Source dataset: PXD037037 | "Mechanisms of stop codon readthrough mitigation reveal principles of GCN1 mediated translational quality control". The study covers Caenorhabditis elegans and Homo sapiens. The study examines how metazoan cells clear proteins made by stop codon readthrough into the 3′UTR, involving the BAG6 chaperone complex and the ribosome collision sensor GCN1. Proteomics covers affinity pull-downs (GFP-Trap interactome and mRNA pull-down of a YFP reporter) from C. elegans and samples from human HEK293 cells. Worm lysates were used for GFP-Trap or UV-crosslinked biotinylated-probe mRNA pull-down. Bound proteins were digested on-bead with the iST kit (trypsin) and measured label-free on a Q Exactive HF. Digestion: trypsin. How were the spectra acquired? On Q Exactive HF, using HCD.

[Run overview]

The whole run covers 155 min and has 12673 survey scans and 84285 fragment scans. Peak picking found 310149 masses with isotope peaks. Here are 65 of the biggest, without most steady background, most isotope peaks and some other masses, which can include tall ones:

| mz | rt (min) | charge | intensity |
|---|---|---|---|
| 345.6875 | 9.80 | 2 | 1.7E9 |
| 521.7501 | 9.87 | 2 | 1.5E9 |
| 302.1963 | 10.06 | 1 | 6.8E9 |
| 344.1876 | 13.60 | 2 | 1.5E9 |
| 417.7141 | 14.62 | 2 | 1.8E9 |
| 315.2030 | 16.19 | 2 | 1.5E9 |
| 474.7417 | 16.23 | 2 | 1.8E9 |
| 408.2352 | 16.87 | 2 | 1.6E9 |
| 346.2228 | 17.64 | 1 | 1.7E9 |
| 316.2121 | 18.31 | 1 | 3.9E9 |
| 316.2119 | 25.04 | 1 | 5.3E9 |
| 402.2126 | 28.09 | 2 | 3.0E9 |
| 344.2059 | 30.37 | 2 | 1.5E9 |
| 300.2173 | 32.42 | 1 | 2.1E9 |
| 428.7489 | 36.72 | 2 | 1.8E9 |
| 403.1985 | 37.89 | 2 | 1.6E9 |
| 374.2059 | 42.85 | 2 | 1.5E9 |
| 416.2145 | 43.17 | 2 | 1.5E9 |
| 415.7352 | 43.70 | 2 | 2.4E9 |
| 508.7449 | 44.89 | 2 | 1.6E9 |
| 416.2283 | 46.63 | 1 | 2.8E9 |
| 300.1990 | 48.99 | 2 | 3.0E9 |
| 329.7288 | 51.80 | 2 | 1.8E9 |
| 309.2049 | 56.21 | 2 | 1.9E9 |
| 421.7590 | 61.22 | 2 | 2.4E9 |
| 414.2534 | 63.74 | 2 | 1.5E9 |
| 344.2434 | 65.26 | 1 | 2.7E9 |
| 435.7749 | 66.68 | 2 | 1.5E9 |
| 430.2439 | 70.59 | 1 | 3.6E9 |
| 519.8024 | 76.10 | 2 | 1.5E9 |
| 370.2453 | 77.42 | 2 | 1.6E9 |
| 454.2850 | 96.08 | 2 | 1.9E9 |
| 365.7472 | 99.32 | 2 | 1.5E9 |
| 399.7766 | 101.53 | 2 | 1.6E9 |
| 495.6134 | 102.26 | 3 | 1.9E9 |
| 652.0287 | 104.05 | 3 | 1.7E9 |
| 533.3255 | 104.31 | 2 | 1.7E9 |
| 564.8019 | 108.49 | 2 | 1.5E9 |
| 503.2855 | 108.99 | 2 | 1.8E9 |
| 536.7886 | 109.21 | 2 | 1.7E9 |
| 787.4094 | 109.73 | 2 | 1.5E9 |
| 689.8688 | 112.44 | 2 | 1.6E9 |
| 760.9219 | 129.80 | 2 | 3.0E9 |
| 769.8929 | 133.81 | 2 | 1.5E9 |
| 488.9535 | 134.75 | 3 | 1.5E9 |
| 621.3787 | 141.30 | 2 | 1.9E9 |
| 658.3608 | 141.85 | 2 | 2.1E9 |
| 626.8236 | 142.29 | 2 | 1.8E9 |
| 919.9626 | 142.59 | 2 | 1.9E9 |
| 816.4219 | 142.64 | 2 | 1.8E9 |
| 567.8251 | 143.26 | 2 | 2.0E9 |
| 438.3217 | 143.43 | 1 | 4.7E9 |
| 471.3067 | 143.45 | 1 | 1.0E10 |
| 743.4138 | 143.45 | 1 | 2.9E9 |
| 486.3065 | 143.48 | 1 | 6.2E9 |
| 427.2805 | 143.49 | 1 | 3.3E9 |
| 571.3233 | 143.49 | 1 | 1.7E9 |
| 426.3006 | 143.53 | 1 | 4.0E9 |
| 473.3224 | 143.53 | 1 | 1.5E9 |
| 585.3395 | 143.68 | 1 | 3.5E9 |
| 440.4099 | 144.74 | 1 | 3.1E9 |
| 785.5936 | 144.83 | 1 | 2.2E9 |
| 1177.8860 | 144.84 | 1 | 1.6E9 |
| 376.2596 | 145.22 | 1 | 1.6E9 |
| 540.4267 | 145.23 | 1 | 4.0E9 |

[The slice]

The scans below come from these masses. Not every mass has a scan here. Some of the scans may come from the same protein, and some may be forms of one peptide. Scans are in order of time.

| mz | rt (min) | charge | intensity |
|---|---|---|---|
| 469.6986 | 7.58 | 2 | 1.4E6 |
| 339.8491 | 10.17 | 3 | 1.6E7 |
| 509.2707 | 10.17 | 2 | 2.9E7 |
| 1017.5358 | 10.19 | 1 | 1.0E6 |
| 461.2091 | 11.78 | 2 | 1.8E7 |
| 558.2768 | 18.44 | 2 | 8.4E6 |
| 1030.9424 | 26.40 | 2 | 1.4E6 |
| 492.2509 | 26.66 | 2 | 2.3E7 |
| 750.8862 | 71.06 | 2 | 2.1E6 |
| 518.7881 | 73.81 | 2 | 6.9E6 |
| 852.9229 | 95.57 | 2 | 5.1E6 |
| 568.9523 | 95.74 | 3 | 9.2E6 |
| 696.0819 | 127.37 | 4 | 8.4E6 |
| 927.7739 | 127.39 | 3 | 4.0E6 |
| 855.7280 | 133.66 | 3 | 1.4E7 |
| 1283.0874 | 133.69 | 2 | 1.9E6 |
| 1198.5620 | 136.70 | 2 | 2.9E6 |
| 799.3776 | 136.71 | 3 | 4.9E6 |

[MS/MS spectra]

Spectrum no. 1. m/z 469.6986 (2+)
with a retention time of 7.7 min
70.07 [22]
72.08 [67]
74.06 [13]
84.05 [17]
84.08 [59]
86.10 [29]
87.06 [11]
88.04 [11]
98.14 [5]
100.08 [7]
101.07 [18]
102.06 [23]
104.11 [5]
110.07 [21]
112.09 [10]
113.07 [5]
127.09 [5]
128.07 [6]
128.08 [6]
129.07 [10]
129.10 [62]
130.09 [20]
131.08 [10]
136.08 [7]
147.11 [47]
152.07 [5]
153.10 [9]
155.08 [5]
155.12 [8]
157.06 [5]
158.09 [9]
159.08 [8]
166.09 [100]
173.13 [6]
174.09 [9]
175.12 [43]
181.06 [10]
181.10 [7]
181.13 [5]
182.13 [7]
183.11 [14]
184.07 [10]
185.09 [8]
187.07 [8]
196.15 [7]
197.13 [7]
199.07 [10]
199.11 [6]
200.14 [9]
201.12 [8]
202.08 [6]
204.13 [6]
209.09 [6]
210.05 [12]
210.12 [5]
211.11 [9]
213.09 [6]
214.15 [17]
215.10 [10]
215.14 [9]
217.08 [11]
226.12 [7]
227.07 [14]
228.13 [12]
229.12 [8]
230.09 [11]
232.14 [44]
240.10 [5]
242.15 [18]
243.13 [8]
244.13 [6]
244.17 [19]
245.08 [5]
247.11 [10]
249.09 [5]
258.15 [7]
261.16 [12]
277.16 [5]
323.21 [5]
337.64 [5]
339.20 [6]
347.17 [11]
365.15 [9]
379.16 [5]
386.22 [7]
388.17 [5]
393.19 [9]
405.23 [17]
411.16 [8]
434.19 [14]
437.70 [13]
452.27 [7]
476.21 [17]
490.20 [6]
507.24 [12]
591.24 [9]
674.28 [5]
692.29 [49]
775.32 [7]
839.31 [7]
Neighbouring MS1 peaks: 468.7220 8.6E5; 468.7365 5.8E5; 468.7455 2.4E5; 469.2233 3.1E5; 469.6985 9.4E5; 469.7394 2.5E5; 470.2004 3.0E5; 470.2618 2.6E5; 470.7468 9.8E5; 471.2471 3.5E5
Explained peaks:
- imm V, 72.08
- imm T, 74.06
- imm E-H2O, 84.05
- imm D, 88.04
- imm E, 102.06
- imm R-NH3, 112.09
- y1-NH3, 158.09
- y1, 175.12
- b2-CH4SO, 183.11
- y2, 232.14
- b2, 247.11
- y6-H2O^2, 337.64
- y3, 347.17
- y7-H2O^2, 411.16
- p-CH4SO^2, 437.70
- y4, 476.21
- y5, 591.24
- y6-H2O, 674.28
- y6, 692.29
- y7-CH4SO, 775.32
- y7, 839.31
Matches:
1. VM[Oxidation]TDEN[Deamidated]GR (99%)

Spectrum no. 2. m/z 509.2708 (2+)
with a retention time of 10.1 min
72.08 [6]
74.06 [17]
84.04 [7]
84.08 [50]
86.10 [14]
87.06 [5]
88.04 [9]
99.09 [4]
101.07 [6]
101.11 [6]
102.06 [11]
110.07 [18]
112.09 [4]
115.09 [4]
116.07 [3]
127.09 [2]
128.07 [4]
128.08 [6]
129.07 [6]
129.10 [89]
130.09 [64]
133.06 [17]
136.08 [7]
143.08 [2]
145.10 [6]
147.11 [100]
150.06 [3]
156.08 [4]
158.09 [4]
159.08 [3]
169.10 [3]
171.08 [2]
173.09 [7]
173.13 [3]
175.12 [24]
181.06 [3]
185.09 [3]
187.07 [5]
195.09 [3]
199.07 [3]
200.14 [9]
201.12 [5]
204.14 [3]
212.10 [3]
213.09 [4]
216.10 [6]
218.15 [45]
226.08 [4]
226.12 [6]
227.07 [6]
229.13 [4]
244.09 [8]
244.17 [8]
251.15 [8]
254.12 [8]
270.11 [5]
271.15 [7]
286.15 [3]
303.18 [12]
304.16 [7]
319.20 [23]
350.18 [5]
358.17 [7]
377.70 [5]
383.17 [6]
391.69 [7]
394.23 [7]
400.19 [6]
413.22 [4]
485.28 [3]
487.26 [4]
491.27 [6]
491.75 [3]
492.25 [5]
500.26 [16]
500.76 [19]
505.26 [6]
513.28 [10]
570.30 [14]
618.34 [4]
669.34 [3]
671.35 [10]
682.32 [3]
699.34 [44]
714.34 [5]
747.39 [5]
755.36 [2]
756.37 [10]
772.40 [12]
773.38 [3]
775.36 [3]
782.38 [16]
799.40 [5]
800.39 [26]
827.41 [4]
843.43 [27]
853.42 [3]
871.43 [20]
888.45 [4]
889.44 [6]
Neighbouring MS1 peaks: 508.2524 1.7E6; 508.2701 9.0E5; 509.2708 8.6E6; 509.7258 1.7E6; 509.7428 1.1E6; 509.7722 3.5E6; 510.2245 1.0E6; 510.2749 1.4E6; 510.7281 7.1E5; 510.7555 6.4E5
Explained peaks:
- imm T, 74.06
- imm E-H2O, 84.04
- imm K-NH3, 84.08
- imm L/I, 86.10
- a1, 87.06
- imm K, 101.11
- imm E, 102.06
- imm R-NH3, 112.09
- y1-H2O, 129.10
- y1-NH3, 130.09
- int. TA-CO, 145.10
- y1, 147.11
- int. GE-CO, 159.08
- int. TA, 173.09
- int. GE, 187.07
- y2-H2O, 200.14
- y2-NH3, 201.12
- y2, 218.15
- b2-NH3, 254.12
- b2, 271.15
- int. RE, 286.15
- y3, 319.20
- b6^2, 350.18
- b3-NH3, 383.17
- b7-H2O^2, 391.69
- b3, 400.19
- a4, 485.28
- p-H2O^2, 500.26
- p-NH3^2, 500.76
- y5, 505.26
- b4, 513.28
- b5, 570.30
- y6, 618.34
- a6, 671.35
- b6-NH3, 682.32
- b6, 699.34
- y7, 747.39
- a7, 772.40
- b7-H2O, 782.38
- b7, 800.39
- a8, 843.43
- b8-H2O, 853.42
- b8, 871.43
Matches:
1. NRELGETAK (99%)

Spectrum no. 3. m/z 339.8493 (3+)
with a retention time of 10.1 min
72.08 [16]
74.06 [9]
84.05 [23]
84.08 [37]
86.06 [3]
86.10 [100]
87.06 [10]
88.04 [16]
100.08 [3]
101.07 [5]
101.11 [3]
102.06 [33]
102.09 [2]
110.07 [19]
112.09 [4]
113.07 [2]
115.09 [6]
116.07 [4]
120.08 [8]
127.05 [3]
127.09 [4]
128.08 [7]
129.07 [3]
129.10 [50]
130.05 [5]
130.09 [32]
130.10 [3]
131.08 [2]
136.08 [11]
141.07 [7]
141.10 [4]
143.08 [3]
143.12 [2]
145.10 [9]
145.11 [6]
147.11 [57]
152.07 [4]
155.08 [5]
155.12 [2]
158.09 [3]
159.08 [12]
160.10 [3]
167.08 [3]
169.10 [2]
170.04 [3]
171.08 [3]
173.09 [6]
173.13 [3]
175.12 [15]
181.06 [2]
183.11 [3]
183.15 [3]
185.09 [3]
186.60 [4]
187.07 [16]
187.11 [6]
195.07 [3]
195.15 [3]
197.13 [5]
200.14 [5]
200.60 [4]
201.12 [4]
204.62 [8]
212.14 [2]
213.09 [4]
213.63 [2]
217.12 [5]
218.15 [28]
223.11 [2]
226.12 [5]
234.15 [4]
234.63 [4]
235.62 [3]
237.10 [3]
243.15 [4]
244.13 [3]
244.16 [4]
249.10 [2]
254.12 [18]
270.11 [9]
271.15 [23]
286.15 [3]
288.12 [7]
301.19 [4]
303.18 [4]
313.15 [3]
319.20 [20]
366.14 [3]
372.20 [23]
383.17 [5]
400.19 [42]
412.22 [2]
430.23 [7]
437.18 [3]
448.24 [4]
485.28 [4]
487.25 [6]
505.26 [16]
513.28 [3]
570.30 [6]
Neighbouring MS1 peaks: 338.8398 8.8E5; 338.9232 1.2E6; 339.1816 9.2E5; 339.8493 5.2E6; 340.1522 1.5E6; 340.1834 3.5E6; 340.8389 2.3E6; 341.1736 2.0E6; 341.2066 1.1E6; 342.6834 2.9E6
Same neutral mass as scan 2, in a different charge state and at about the same time. Shared peaks include scan 2's b2, b3, b4, b5, y1, y2, y3 and y5.
Explained peaks:
- y1^2, 74.06
- imm E-H2O, 84.05
- imm K-NH3, 84.08
- imm L/I, 86.10
- a1, 87.06
- imm K, 101.11
- imm E, 102.06
- imm R-NH3, 112.09
- y1-H2O, 129.10
- y1-NH3, 130.09
- y1-H2O iso1, 130.10
- int. TA-CO, 145.10
- y1, 147.11
- int. TA-H2O, 155.08
- int. GE-CO, 159.08
- y3^2, 160.10
- int. TA, 173.09
- int. GE, 187.07
- y2-H2O, 200.14
- b3^2, 200.60
- y2-NH3, 201.12
- y2, 218.15
- y5-H2O^2, 244.13
- b2-NH3, 254.12
- int. GET-H2O, 270.11
- b2, 271.15
- int. RE, 286.15
- int. GET, 288.12
- y3-H2O, 301.19
- y3, 319.20
- a3, 372.20
- b3-NH3, 383.17
- b3, 400.19
- y4-H2O, 430.23
- y4, 448.24
- a4, 485.28
- y5-H2O, 487.25
- y5, 505.26
- b4, 513.28
- b5, 570.30
Matches:
1. NRELGETAK (99%)

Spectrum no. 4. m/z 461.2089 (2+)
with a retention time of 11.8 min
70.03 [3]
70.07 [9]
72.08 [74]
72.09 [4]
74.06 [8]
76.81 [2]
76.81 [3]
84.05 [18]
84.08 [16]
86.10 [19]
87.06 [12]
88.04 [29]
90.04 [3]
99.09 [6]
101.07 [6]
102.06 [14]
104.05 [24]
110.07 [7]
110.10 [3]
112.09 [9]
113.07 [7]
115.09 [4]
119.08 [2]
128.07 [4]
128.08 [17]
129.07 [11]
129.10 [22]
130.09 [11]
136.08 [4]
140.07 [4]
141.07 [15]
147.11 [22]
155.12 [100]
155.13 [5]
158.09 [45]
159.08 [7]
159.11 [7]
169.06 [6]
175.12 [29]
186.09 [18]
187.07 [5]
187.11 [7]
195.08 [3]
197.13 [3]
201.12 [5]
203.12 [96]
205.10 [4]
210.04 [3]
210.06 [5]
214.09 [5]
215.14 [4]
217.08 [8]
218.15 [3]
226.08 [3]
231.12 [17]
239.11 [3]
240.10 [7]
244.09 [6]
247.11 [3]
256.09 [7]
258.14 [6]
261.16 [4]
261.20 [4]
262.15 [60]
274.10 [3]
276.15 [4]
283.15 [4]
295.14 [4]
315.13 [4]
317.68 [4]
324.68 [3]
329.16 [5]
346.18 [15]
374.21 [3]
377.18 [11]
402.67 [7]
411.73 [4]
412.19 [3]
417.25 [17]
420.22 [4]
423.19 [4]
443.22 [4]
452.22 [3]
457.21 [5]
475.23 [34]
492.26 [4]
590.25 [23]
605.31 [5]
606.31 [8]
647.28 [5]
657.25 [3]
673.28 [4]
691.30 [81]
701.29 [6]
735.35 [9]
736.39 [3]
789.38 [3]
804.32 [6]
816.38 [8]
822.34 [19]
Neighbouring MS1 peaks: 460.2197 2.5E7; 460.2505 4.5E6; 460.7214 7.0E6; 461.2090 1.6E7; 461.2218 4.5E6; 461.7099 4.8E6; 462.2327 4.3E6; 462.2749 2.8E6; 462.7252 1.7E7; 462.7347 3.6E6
Explained peaks:
- imm V, 72.08
- imm T, 74.06
- imm E-H2O, 84.05
- imm N, 87.06
- imm D, 88.04
- imm E, 102.06
- imm M, 104.05
- imm R-NH3, 112.09
- y1-NH3, 158.09
- y1, 175.12
- a2, 203.12
- b2, 231.12
- y3-NH3, 329.16
- y3, 346.18
- y7-H2O^2, 402.67
- y4-H2O, 457.21
- y4, 475.23
- y5, 590.25
- y6, 691.30
- y7, 822.34
Matches:
1. VMTDENGR (99%)

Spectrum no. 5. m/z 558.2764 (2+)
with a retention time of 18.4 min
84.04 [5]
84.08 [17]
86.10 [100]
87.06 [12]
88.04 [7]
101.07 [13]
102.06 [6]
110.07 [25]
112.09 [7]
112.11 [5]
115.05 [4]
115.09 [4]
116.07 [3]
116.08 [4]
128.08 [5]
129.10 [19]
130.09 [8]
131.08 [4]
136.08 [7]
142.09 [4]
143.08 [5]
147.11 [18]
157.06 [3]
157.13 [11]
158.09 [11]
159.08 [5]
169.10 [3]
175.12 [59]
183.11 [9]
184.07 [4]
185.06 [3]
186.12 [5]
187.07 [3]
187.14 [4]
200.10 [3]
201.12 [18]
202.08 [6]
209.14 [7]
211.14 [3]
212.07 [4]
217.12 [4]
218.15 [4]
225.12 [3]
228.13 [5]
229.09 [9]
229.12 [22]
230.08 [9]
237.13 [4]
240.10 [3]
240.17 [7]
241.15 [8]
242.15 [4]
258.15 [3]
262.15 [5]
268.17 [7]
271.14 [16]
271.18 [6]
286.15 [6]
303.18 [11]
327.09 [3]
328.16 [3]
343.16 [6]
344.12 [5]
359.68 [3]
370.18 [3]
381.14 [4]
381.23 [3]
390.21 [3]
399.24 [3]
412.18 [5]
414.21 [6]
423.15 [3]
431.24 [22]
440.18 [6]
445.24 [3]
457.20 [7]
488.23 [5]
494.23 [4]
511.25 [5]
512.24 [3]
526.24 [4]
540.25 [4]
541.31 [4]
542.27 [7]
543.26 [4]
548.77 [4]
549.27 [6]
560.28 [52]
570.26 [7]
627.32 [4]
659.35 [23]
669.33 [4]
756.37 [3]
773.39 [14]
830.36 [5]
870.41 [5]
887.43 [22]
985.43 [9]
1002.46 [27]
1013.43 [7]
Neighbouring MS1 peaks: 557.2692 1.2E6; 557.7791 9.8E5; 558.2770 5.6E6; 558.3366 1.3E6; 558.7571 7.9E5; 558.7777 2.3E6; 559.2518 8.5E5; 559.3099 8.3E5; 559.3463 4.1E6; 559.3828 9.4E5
Explained peaks:
- imm E-H2O, 84.04
- imm L/I, 86.10
- imm N, 87.06
- imm D, 88.04
- imm Q, 101.07
- imm E, 102.06
- imm R-NH3, 112.09
- y1-NH3, 158.09
- y1, 175.12
- a2, 201.12
- int. DN-CO, 202.08
- int. NN, 229.09
- b2, 229.12
- int. DN, 230.08
- y2-NH3, 286.15
- y2, 303.18
- int. NNV, 328.16
- b3, 343.16
- y3-NH3, 414.21
- y3, 431.24
- b4-NH3, 440.18
- b4, 457.20
- y4-H2O, 542.27
- y4-NH3, 543.26
- p-H2O^2, 549.27
- y4, 560.28
- y5, 659.35
- y6-NH3, 756.37
- y6, 773.39
- y7-NH3, 870.41
- y7, 887.43
- y8-NH3, 985.43
- y8, 1002.46
Matches:
1. IDNNVEQQR (99%)

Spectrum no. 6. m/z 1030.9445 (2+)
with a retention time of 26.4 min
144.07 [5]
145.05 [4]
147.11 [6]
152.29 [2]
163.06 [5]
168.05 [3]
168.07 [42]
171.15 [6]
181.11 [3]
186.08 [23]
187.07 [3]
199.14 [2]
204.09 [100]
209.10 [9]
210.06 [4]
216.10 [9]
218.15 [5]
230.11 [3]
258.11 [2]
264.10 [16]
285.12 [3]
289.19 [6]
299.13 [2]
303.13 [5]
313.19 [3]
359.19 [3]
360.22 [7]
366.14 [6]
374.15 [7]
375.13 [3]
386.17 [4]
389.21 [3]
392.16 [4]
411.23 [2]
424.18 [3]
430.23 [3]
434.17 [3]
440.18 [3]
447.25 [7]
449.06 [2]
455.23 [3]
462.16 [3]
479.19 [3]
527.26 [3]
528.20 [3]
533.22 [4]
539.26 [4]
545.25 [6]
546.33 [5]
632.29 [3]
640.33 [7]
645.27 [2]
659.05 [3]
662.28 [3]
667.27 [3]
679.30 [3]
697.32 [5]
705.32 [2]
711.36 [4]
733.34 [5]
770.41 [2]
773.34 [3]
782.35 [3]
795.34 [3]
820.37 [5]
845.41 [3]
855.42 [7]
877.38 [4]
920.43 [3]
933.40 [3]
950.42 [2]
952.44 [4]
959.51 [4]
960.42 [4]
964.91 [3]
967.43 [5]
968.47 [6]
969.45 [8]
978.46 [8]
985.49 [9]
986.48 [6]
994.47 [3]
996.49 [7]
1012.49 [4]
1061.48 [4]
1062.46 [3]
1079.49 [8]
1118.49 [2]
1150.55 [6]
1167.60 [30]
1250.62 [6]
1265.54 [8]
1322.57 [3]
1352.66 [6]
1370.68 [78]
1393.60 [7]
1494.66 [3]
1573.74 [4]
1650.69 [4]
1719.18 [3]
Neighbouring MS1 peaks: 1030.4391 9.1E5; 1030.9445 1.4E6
Explained peaks:
- y2, 264.10
- b3, 359.19
- y3-H2O, 374.15
- y3-NH3, 375.13
- y3, 392.16
- b4, 430.23
- y4-NH3, 462.16
- y4, 479.19
- b5, 545.25
- b6, 632.29
- y6, 667.27
- b15^2, 697.32
- b7, 733.34
- b17-H2O^2, 782.35
- y8, 795.34
- b8, 820.37
- b9, 877.38
- b10-H2O, 960.42
- b11-H2O, 1061.48
- b11-NH3, 1062.46
- b11, 1079.49
- b12-H2O, 1118.49
- b13, 1265.54
- b14, 1322.57
- b15, 1393.60
- b16, 1494.66
- b18-H2O, 1650.69
Matches:
1. KTEADSTSGTTGEGATSSQMN picked at isotope +1 (99%)

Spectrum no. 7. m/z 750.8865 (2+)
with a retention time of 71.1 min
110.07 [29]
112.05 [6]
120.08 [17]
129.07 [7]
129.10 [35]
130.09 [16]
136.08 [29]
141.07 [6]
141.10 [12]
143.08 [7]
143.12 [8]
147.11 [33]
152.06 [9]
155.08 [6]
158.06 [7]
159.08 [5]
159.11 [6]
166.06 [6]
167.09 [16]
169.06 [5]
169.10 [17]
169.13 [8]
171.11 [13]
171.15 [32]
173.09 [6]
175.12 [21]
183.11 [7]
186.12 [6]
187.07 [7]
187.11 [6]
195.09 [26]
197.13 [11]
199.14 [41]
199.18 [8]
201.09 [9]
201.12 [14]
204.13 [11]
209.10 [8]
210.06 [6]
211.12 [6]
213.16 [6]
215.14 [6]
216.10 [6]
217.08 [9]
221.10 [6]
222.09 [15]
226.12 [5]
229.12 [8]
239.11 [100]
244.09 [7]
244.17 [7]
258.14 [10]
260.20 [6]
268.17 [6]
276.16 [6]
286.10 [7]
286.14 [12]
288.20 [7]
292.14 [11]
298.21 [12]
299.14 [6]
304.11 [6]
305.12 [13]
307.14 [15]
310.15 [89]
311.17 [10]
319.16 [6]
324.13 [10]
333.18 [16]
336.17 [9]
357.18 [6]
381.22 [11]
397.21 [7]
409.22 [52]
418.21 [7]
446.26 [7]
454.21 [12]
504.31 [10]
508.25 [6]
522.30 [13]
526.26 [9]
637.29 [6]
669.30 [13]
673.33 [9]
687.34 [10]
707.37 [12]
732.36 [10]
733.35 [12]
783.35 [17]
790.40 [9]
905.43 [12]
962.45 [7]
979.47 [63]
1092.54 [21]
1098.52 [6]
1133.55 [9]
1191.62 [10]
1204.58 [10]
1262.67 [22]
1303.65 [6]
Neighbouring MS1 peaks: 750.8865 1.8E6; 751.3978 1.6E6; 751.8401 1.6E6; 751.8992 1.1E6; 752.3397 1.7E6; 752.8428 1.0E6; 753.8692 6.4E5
Explained peaks:
- imm H, 110.07
- imm F, 120.08
- y1-H2O, 129.10
- y1-NH3, 130.09
- int. AV-CO, 143.12
- y1, 147.11
- int. PV-CO, 169.13
- int. AV, 171.11
- int. PV, 197.13
- int. HA, 209.10
- a2, 211.12
- int. VL, 213.16
- int. SQ, 216.10
- b2-H2O, 221.10
- b2, 239.11
- b3-H2O, 292.14
- y2, 307.14
- b3, 310.15
- int. PVN, 311.17
- a4, 381.22
- b4, 409.22
- y3, 454.21
- b5, 522.30
- int. PVNSQ, 526.26
- y5, 669.30
- int. PVNSQF, 673.33
- y6, 783.35
- y8-NH3, 962.45
- y8, 979.47
- y9, 1092.54
- y10, 1191.62
- y11, 1262.67
Matches:
1. THAVLPVNSQFC[Carbamidomethyl]K (99%)
Likely co-fragmented peptide: VVVADLDSGNAAATAK (2+), giving b2 199.14, b3 298.21, y9 790.40, y10 905.43, y12 1133.55, y13 1204.58, y14 1303.65

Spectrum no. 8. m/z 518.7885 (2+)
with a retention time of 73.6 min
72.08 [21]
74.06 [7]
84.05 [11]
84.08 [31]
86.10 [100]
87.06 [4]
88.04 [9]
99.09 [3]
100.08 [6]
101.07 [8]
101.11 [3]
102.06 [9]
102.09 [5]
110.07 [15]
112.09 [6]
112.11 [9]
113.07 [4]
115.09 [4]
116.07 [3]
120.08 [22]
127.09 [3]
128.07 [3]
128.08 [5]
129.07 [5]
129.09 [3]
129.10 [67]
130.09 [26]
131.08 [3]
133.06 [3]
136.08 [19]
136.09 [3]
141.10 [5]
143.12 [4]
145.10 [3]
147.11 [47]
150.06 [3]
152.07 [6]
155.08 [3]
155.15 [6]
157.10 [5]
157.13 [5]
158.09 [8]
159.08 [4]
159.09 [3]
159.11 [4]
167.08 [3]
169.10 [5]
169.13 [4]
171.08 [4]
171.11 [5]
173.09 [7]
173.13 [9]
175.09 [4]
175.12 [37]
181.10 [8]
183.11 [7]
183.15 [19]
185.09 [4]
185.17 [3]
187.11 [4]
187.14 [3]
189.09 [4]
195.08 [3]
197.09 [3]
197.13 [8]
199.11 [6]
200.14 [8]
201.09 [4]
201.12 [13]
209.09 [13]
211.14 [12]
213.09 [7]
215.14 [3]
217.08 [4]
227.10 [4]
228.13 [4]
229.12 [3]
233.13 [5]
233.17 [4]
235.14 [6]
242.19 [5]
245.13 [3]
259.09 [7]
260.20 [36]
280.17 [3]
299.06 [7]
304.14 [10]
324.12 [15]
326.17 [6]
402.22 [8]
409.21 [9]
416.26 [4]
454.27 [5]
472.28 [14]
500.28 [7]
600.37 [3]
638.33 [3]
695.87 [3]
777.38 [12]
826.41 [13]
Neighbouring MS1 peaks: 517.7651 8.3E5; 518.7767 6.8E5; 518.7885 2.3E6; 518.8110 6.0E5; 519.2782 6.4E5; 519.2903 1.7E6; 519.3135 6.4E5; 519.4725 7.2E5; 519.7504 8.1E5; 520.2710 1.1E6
Explained peaks:
- a1, 84.05
- imm K-NH3, 84.08
- imm L/I, 86.10
- imm D, 88.04
- imm Q, 101.07
- imm K, 101.11
- y1-H2O, 129.10
- y1-NH3, 130.09
- y1, 147.11
- a2, 181.10
- b2, 209.09
- y2-H2O, 242.19
- y2, 260.20
- b3, 324.12
- int. PDL, 326.17
- y4-H2O, 454.27
- y4, 472.28
- y5, 600.37
- b7, 777.38
Matches:
1. [Gln->pyro-Glu]-QPDLKPDLK (99%)

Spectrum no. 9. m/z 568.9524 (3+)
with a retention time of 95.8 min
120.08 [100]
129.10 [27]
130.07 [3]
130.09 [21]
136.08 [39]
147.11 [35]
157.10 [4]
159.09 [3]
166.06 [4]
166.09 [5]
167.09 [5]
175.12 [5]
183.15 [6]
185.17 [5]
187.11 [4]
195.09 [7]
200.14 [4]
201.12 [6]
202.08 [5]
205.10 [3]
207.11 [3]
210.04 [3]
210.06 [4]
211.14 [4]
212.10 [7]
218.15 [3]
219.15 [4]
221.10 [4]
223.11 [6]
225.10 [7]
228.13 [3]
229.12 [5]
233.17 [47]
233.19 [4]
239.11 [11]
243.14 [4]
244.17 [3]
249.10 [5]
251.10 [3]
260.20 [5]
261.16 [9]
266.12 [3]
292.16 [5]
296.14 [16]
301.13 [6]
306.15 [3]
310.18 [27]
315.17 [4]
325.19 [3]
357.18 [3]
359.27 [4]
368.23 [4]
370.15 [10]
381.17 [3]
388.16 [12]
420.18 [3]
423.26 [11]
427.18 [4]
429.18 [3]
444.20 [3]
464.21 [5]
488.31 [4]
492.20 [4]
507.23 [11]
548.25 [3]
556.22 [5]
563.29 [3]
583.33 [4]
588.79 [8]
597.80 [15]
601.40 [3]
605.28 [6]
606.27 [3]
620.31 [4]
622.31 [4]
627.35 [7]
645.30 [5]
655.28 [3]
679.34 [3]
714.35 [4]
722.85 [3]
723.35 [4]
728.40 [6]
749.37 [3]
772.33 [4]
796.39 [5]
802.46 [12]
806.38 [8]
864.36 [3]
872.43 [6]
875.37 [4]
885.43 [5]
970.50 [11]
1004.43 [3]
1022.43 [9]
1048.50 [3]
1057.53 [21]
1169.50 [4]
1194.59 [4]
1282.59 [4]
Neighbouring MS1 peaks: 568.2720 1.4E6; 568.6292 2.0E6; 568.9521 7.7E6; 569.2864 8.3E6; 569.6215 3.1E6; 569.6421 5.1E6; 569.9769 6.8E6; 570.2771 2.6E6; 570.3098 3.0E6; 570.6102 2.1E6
Explained peaks:
- imm F, 120.08
- y1-H2O, 129.10
- y1-NH3, 130.09
- imm Y, 136.08
- y1, 147.11
- int. SGG, 202.08
- int. GF, 205.10
- int. SY-CO, 223.11
- int. HS, 225.10
- a2, 233.17
- int. SY, 251.10
- b2, 261.16
- y2-H2O, 292.16
- int. YH, 301.13
- y2, 310.18
- int. SYH-H2O, 370.15
- int. SYH, 388.16
- y3, 423.26
- y11-H2O^2, 588.79
- y11^2, 597.80
- y5, 627.35
- y12^2, 679.34
- y13^2, 722.85
- y13^2 iso1, 723.35
- y6, 728.40
- y14^2, 796.39
- y9, 970.50
- y10, 1057.53
- y11, 1194.59
- b12, 1282.59
Matches:
1. LFSYHSGGQTGFLYK (99%)

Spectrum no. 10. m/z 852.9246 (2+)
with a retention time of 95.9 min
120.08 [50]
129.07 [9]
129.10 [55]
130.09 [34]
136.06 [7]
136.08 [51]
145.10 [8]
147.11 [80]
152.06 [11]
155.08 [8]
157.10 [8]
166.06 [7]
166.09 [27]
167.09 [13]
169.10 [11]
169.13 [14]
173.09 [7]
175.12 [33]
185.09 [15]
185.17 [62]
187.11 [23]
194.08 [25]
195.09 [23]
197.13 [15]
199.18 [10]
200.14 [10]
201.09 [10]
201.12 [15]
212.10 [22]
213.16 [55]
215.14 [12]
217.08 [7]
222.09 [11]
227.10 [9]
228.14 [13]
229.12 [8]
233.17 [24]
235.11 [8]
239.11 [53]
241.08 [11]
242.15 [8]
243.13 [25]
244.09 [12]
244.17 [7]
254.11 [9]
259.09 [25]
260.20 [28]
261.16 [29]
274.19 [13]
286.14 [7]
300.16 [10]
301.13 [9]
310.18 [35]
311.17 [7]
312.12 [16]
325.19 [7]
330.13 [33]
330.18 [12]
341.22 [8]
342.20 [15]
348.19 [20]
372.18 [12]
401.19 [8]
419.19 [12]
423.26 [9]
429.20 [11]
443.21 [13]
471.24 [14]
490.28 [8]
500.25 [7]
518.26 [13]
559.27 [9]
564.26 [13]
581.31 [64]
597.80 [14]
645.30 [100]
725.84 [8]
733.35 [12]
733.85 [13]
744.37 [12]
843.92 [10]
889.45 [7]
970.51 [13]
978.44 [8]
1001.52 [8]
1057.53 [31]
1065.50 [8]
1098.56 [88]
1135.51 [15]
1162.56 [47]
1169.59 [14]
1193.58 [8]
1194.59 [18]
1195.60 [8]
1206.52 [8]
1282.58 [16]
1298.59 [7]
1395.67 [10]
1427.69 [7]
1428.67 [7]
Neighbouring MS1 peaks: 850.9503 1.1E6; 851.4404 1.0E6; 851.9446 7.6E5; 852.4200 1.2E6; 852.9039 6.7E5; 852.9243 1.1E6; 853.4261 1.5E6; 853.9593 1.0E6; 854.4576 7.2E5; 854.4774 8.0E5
The same neutral mass as scan 9, in a different charge state and at about the same time. Shared peaks include scan 9's b12, y1, y2, y3, y9, y10, y11 and y11^2.
Explained peaks:
- imm F, 120.08
- y1-H2O, 129.10
- y1-NH3, 130.09
- imm Y, 136.08
- y1, 147.11
- a2, 233.17
- b2, 261.16
- y2, 310.18
- b3-H2O, 330.18
- b3, 348.19
- y3, 423.26
- b11-H2O^2, 559.27
- y11^2, 597.80
- p-H2O^2, 843.92
- y9, 970.51
- y10, 1057.53
- b11, 1135.51
- y11, 1194.59
- b12, 1282.58
- b13, 1395.67
Matches:
1. LFSYHSGGQTGFLYK (99%)
Likely co-fragmented peptide: VIEEAPSSFVPPEM[Oxidation]R (2+), giving y1 175.12, b2 213.16, b3 342.20, b4 471.24, y5 645.30, y6 744.37, y9 1065.50, y10 1162.56

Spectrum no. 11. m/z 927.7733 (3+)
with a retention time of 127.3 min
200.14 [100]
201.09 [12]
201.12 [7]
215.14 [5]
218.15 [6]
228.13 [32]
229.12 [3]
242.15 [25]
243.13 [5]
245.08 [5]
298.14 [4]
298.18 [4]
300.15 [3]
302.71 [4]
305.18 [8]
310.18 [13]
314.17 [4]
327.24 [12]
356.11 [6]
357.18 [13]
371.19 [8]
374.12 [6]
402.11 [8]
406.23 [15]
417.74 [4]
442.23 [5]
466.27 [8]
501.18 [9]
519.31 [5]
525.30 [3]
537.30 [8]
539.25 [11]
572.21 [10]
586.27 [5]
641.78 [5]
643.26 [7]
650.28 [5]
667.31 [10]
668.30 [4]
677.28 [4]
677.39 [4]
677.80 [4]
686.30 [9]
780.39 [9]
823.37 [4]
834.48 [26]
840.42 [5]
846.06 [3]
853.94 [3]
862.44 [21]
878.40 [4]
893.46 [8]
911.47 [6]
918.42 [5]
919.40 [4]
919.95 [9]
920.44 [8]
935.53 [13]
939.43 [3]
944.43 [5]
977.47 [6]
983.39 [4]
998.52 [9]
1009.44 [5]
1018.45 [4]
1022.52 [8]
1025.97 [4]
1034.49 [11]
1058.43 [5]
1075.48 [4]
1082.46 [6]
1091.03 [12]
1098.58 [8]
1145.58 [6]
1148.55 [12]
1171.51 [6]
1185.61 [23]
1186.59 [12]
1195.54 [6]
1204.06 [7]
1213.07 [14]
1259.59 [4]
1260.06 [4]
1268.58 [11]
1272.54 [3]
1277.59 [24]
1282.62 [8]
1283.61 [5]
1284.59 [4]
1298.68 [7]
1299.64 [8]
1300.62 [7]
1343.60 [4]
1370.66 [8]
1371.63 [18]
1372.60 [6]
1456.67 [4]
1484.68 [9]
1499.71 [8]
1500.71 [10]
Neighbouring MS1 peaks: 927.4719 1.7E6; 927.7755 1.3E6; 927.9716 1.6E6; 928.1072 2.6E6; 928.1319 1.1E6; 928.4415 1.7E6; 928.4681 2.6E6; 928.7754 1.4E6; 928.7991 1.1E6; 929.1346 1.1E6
Explained peaks:
- a2, 200.14
- y2-NH3, 201.12
- int. TI, 215.14
- y2, 218.15
- b2, 228.13
- int. DL, 229.12
- int. IE, 243.13
- int. ED, 245.08
- y3, 305.18
- int. EED-H2O, 356.11
- b3, 357.18
- int. EED, 374.12
- y4, 406.23
- y5, 519.31
- y16-NH3^2, 853.94
- y16^2, 862.44
- y9-H2O, 893.46
- y9, 911.47
- y17^2, 919.95
- y18^2, 977.47
- y10, 998.52
- y19-NH3^2, 1025.97
- y19^2, 1034.49
- b9, 1058.43
- y20^2, 1091.03
- y11, 1145.58
- y21^2, 1148.55
- y22-H2O^2, 1204.06
- y22^2, 1213.07
- y23-H2O^2, 1268.58
- y23^2, 1277.59
Matches:
1. NIEEDLNDDGLRDHFSSFGTITSAK (99%)
Likely co-fragmented peptide: AEIGC[Carbamidomethyl]QERPDGSAILSYTPTVAGVYK (3+), giving b2 201.09, y2 310.18, b3 314.17, b4 371.19, y4 466.27, y5 537.30, y8 834.48, y9 935.53, b8 944.43, y10 1098.58, b14 1484.68

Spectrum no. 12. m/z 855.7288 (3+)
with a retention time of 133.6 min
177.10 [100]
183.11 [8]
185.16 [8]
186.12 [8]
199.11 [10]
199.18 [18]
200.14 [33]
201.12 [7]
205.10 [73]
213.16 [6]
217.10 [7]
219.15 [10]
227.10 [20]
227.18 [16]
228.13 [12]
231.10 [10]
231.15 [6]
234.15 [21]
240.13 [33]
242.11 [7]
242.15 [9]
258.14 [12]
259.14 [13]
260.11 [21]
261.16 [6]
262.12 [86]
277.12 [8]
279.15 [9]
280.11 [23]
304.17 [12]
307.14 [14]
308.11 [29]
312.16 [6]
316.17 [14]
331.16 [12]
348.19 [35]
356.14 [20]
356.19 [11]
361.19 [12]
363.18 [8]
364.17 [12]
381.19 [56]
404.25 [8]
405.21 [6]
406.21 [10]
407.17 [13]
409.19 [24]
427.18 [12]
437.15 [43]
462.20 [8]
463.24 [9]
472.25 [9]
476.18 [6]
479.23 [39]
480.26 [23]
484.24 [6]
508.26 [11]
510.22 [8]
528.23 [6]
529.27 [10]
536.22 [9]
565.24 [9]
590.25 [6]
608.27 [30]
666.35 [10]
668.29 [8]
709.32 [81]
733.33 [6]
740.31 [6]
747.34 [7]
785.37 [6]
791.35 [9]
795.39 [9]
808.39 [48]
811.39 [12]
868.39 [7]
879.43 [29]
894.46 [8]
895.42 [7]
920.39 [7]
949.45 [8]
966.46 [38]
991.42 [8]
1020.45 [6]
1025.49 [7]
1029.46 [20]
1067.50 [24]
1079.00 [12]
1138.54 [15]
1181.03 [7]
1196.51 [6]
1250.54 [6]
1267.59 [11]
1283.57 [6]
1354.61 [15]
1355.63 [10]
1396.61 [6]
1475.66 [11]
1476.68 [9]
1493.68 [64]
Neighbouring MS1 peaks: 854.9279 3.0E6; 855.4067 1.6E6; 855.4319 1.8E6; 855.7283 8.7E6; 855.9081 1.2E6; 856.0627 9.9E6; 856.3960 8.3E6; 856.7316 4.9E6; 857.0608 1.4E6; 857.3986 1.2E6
Explained peaks:
- a2, 177.10
- int. VT-H2O, 183.11
- int. PE-CO, 199.11
- int. VT, 201.12
- b2, 205.10
- int. PE, 227.10
- int. TE, 231.10
- y2, 234.15
- int. EK-H2O, 240.13
- int. EK, 258.14
- int. VC[Carbamidomethyl], 260.11
- b3, 262.12
- int. FE, 277.12
- int. C[Carbamidomethyl]F-CO, 280.11
- int. GFV, 304.17
- int. C[Carbamidomethyl]F, 308.11
- y3-NH3, 331.16
- y3, 348.19
- int. PEE, 356.14
- a4, 381.19
- int. FEK, 405.21
- b4, 409.19
- int. PEEA, 427.18
- int. C[Carbamidomethyl]FE, 437.15
- y4-NH3, 462.20
- int. TEMN, 476.18
- y4, 479.23
- a5, 480.26
- b5, 508.26
- int. PEEAT, 528.23
- int. VC[Carbamidomethyl]FE, 536.22
- int. C[Carbamidomethyl]FEK, 565.24
- y5, 608.27
- b6, 668.29
- y6, 709.32
- y14^2, 747.34
- y7, 808.39
- y15^2, 811.39
- y8, 879.43
- y17^2, 949.45
- y9, 966.46
- y18-H2O^2, 1020.45
- y18^2, 1029.46
- y10, 1067.50
- y19^2, 1079.00
- y11, 1138.54
- y21^2, 1181.03
- y12, 1267.59
- y14, 1493.68
Matches:
1. GFGFVC[Carbamidomethyl]FEKPEEATSAVTEMNSK (99%)
Likely co-fragmented peptide: NIQAEEMVEFDSGIK (2+), giving b2 228.13, b3 356.19, y4 404.25, y6 666.35, y7 795.39, y8 894.46, y9 1025.49

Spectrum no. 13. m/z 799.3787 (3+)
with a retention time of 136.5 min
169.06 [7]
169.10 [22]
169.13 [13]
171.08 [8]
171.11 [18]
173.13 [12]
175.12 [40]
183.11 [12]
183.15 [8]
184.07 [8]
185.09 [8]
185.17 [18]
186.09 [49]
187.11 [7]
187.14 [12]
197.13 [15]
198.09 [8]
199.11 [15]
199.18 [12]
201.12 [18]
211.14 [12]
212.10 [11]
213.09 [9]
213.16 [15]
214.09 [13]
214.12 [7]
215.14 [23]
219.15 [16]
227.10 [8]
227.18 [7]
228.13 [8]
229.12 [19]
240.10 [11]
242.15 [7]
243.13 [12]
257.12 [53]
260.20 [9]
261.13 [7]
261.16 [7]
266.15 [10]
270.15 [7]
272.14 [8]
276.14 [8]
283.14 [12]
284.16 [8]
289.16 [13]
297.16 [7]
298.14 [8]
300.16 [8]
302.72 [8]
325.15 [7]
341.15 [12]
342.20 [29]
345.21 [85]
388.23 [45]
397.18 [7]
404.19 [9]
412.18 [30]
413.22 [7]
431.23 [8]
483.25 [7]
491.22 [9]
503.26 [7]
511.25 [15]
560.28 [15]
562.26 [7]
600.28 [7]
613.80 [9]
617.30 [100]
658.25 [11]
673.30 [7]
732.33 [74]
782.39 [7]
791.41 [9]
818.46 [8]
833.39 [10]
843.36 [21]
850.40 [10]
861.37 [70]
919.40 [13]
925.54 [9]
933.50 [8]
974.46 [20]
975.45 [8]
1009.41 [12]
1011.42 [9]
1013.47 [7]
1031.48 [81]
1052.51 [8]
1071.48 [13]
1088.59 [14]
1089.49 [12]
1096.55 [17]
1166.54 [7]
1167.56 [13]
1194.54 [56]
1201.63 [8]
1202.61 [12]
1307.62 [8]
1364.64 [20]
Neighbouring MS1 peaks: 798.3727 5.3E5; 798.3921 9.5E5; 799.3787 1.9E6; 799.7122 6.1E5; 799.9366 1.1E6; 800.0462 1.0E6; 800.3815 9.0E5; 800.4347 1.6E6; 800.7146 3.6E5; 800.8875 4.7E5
Explained peaks:
- b2-NH3, 169.06
- int. GL, 171.11
- y1, 175.12
- b2, 186.09
- int. VN, 214.12
- int. LE-CO, 215.14
- int. GLG, 228.13
- b3-NH3, 240.10
- int. LE, 243.13
- b3, 257.12
- y2-NH3, 272.14
- y2, 289.16
- int. GLE, 300.16
- y3, 388.23
- b4, 404.19
- b5, 491.22
- y4, 503.26
- y5, 560.28
- b6, 562.26
- y6-NH3, 600.28
- y6, 617.30
- b8-NH3, 673.30
- y7, 732.33
- y8-H2O, 843.36
- y8, 861.37
- y9, 974.46
- y10-H2O, 1013.47
- y10, 1031.48
- b13-H2O, 1071.48
- b13, 1089.49
- y11, 1194.54
- y12, 1307.62
- y13, 1364.64
Matches:
1. NAAFSAGAGDGLGLYGLEDGGDVNR (99%)

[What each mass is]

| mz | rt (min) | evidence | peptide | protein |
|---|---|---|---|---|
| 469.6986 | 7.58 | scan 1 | VM[Oxidation]TDEN[Deamidated]GR | Polyadenylate-binding protein (Q17350) |
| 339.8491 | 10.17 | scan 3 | NRELGETAK | Polyadenylate-binding protein (Q17350) |
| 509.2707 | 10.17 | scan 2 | NRELGETAK | Polyadenylate-binding protein (Q17350) |
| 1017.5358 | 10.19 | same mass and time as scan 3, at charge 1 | NRELGETAK | Polyadenylate-binding protein (Q17350) |
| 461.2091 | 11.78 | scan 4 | VMTDENGR | Polyadenylate-binding protein (Q17350) |
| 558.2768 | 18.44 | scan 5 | IDNNVEQQR | lfi-1 |
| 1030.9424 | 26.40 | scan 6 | KTEADSTSGTTGEGATSSQMN picked at isotope +1 | Domain of unknown function DX domain-containing protein (O01600) |
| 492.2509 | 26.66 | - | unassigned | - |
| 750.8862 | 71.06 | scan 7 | THAVLPVNSQFC[Carbamidomethyl]K | Domain of unknown function DX domain-containing protein (O01600) |
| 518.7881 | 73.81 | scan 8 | [Gln->pyro-Glu]-QPDLKPDLK | Domain of unknown function DX domain-containing protein (O01600) |
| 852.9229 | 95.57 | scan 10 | LFSYHSGGQTGFLYK | Domain of unknown function DX domain-containing protein (O01600) |
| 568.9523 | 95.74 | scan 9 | LFSYHSGGQTGFLYK | Domain of unknown function DX domain-containing protein (O01600) |
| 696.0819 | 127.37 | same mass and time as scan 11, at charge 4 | NIEEDLNDDGLRDHFSSFGTITSAK | a variant or close relative of Polyadenylate-binding protein (Q17350) |
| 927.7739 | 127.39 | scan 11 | NIEEDLNDDGLRDHFSSFGTITSAK | a variant or close relative of Polyadenylate-binding protein (Q17350) |
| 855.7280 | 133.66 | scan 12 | GFGFVC[Carbamidomethyl]FEKPEEATSAVTEMNSK | Polyadenylate-binding protein (Q17350) |
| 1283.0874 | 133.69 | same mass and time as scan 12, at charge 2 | GFGFVC[Carbamidomethyl]FEKPEEATSAVTEMNSK | Polyadenylate-binding protein (Q17350) |
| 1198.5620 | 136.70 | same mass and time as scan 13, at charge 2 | NAAFSAGAGDGLGLYGLEDGGDVNR | lfi-1 |
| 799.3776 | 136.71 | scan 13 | NAAFSAGAGDGLGLYGLEDGGDVNR | lfi-1 |

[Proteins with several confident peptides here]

- Scans 1, 2, 3, 4, 11 and 12: 4 peptides of Polyadenylate-binding protein (Q17350) or of its close relatives.
- Scans 5 and 13: 2 peptides of Rootletin-like coiled-coil domain-containing protein (lfi-1, A0A5E4LWV7). These scans cover residues 203-211 and 445-469 of its 2401 residues.
- Scans 6, 7, 8, 9 and 10: 4 peptides of Domain of unknown function DX domain-containing protein (CELE_T10E9.4, O01600). These scans cover residues 103-117, 220-228, 289-301 and 629-649 of its 649 residues.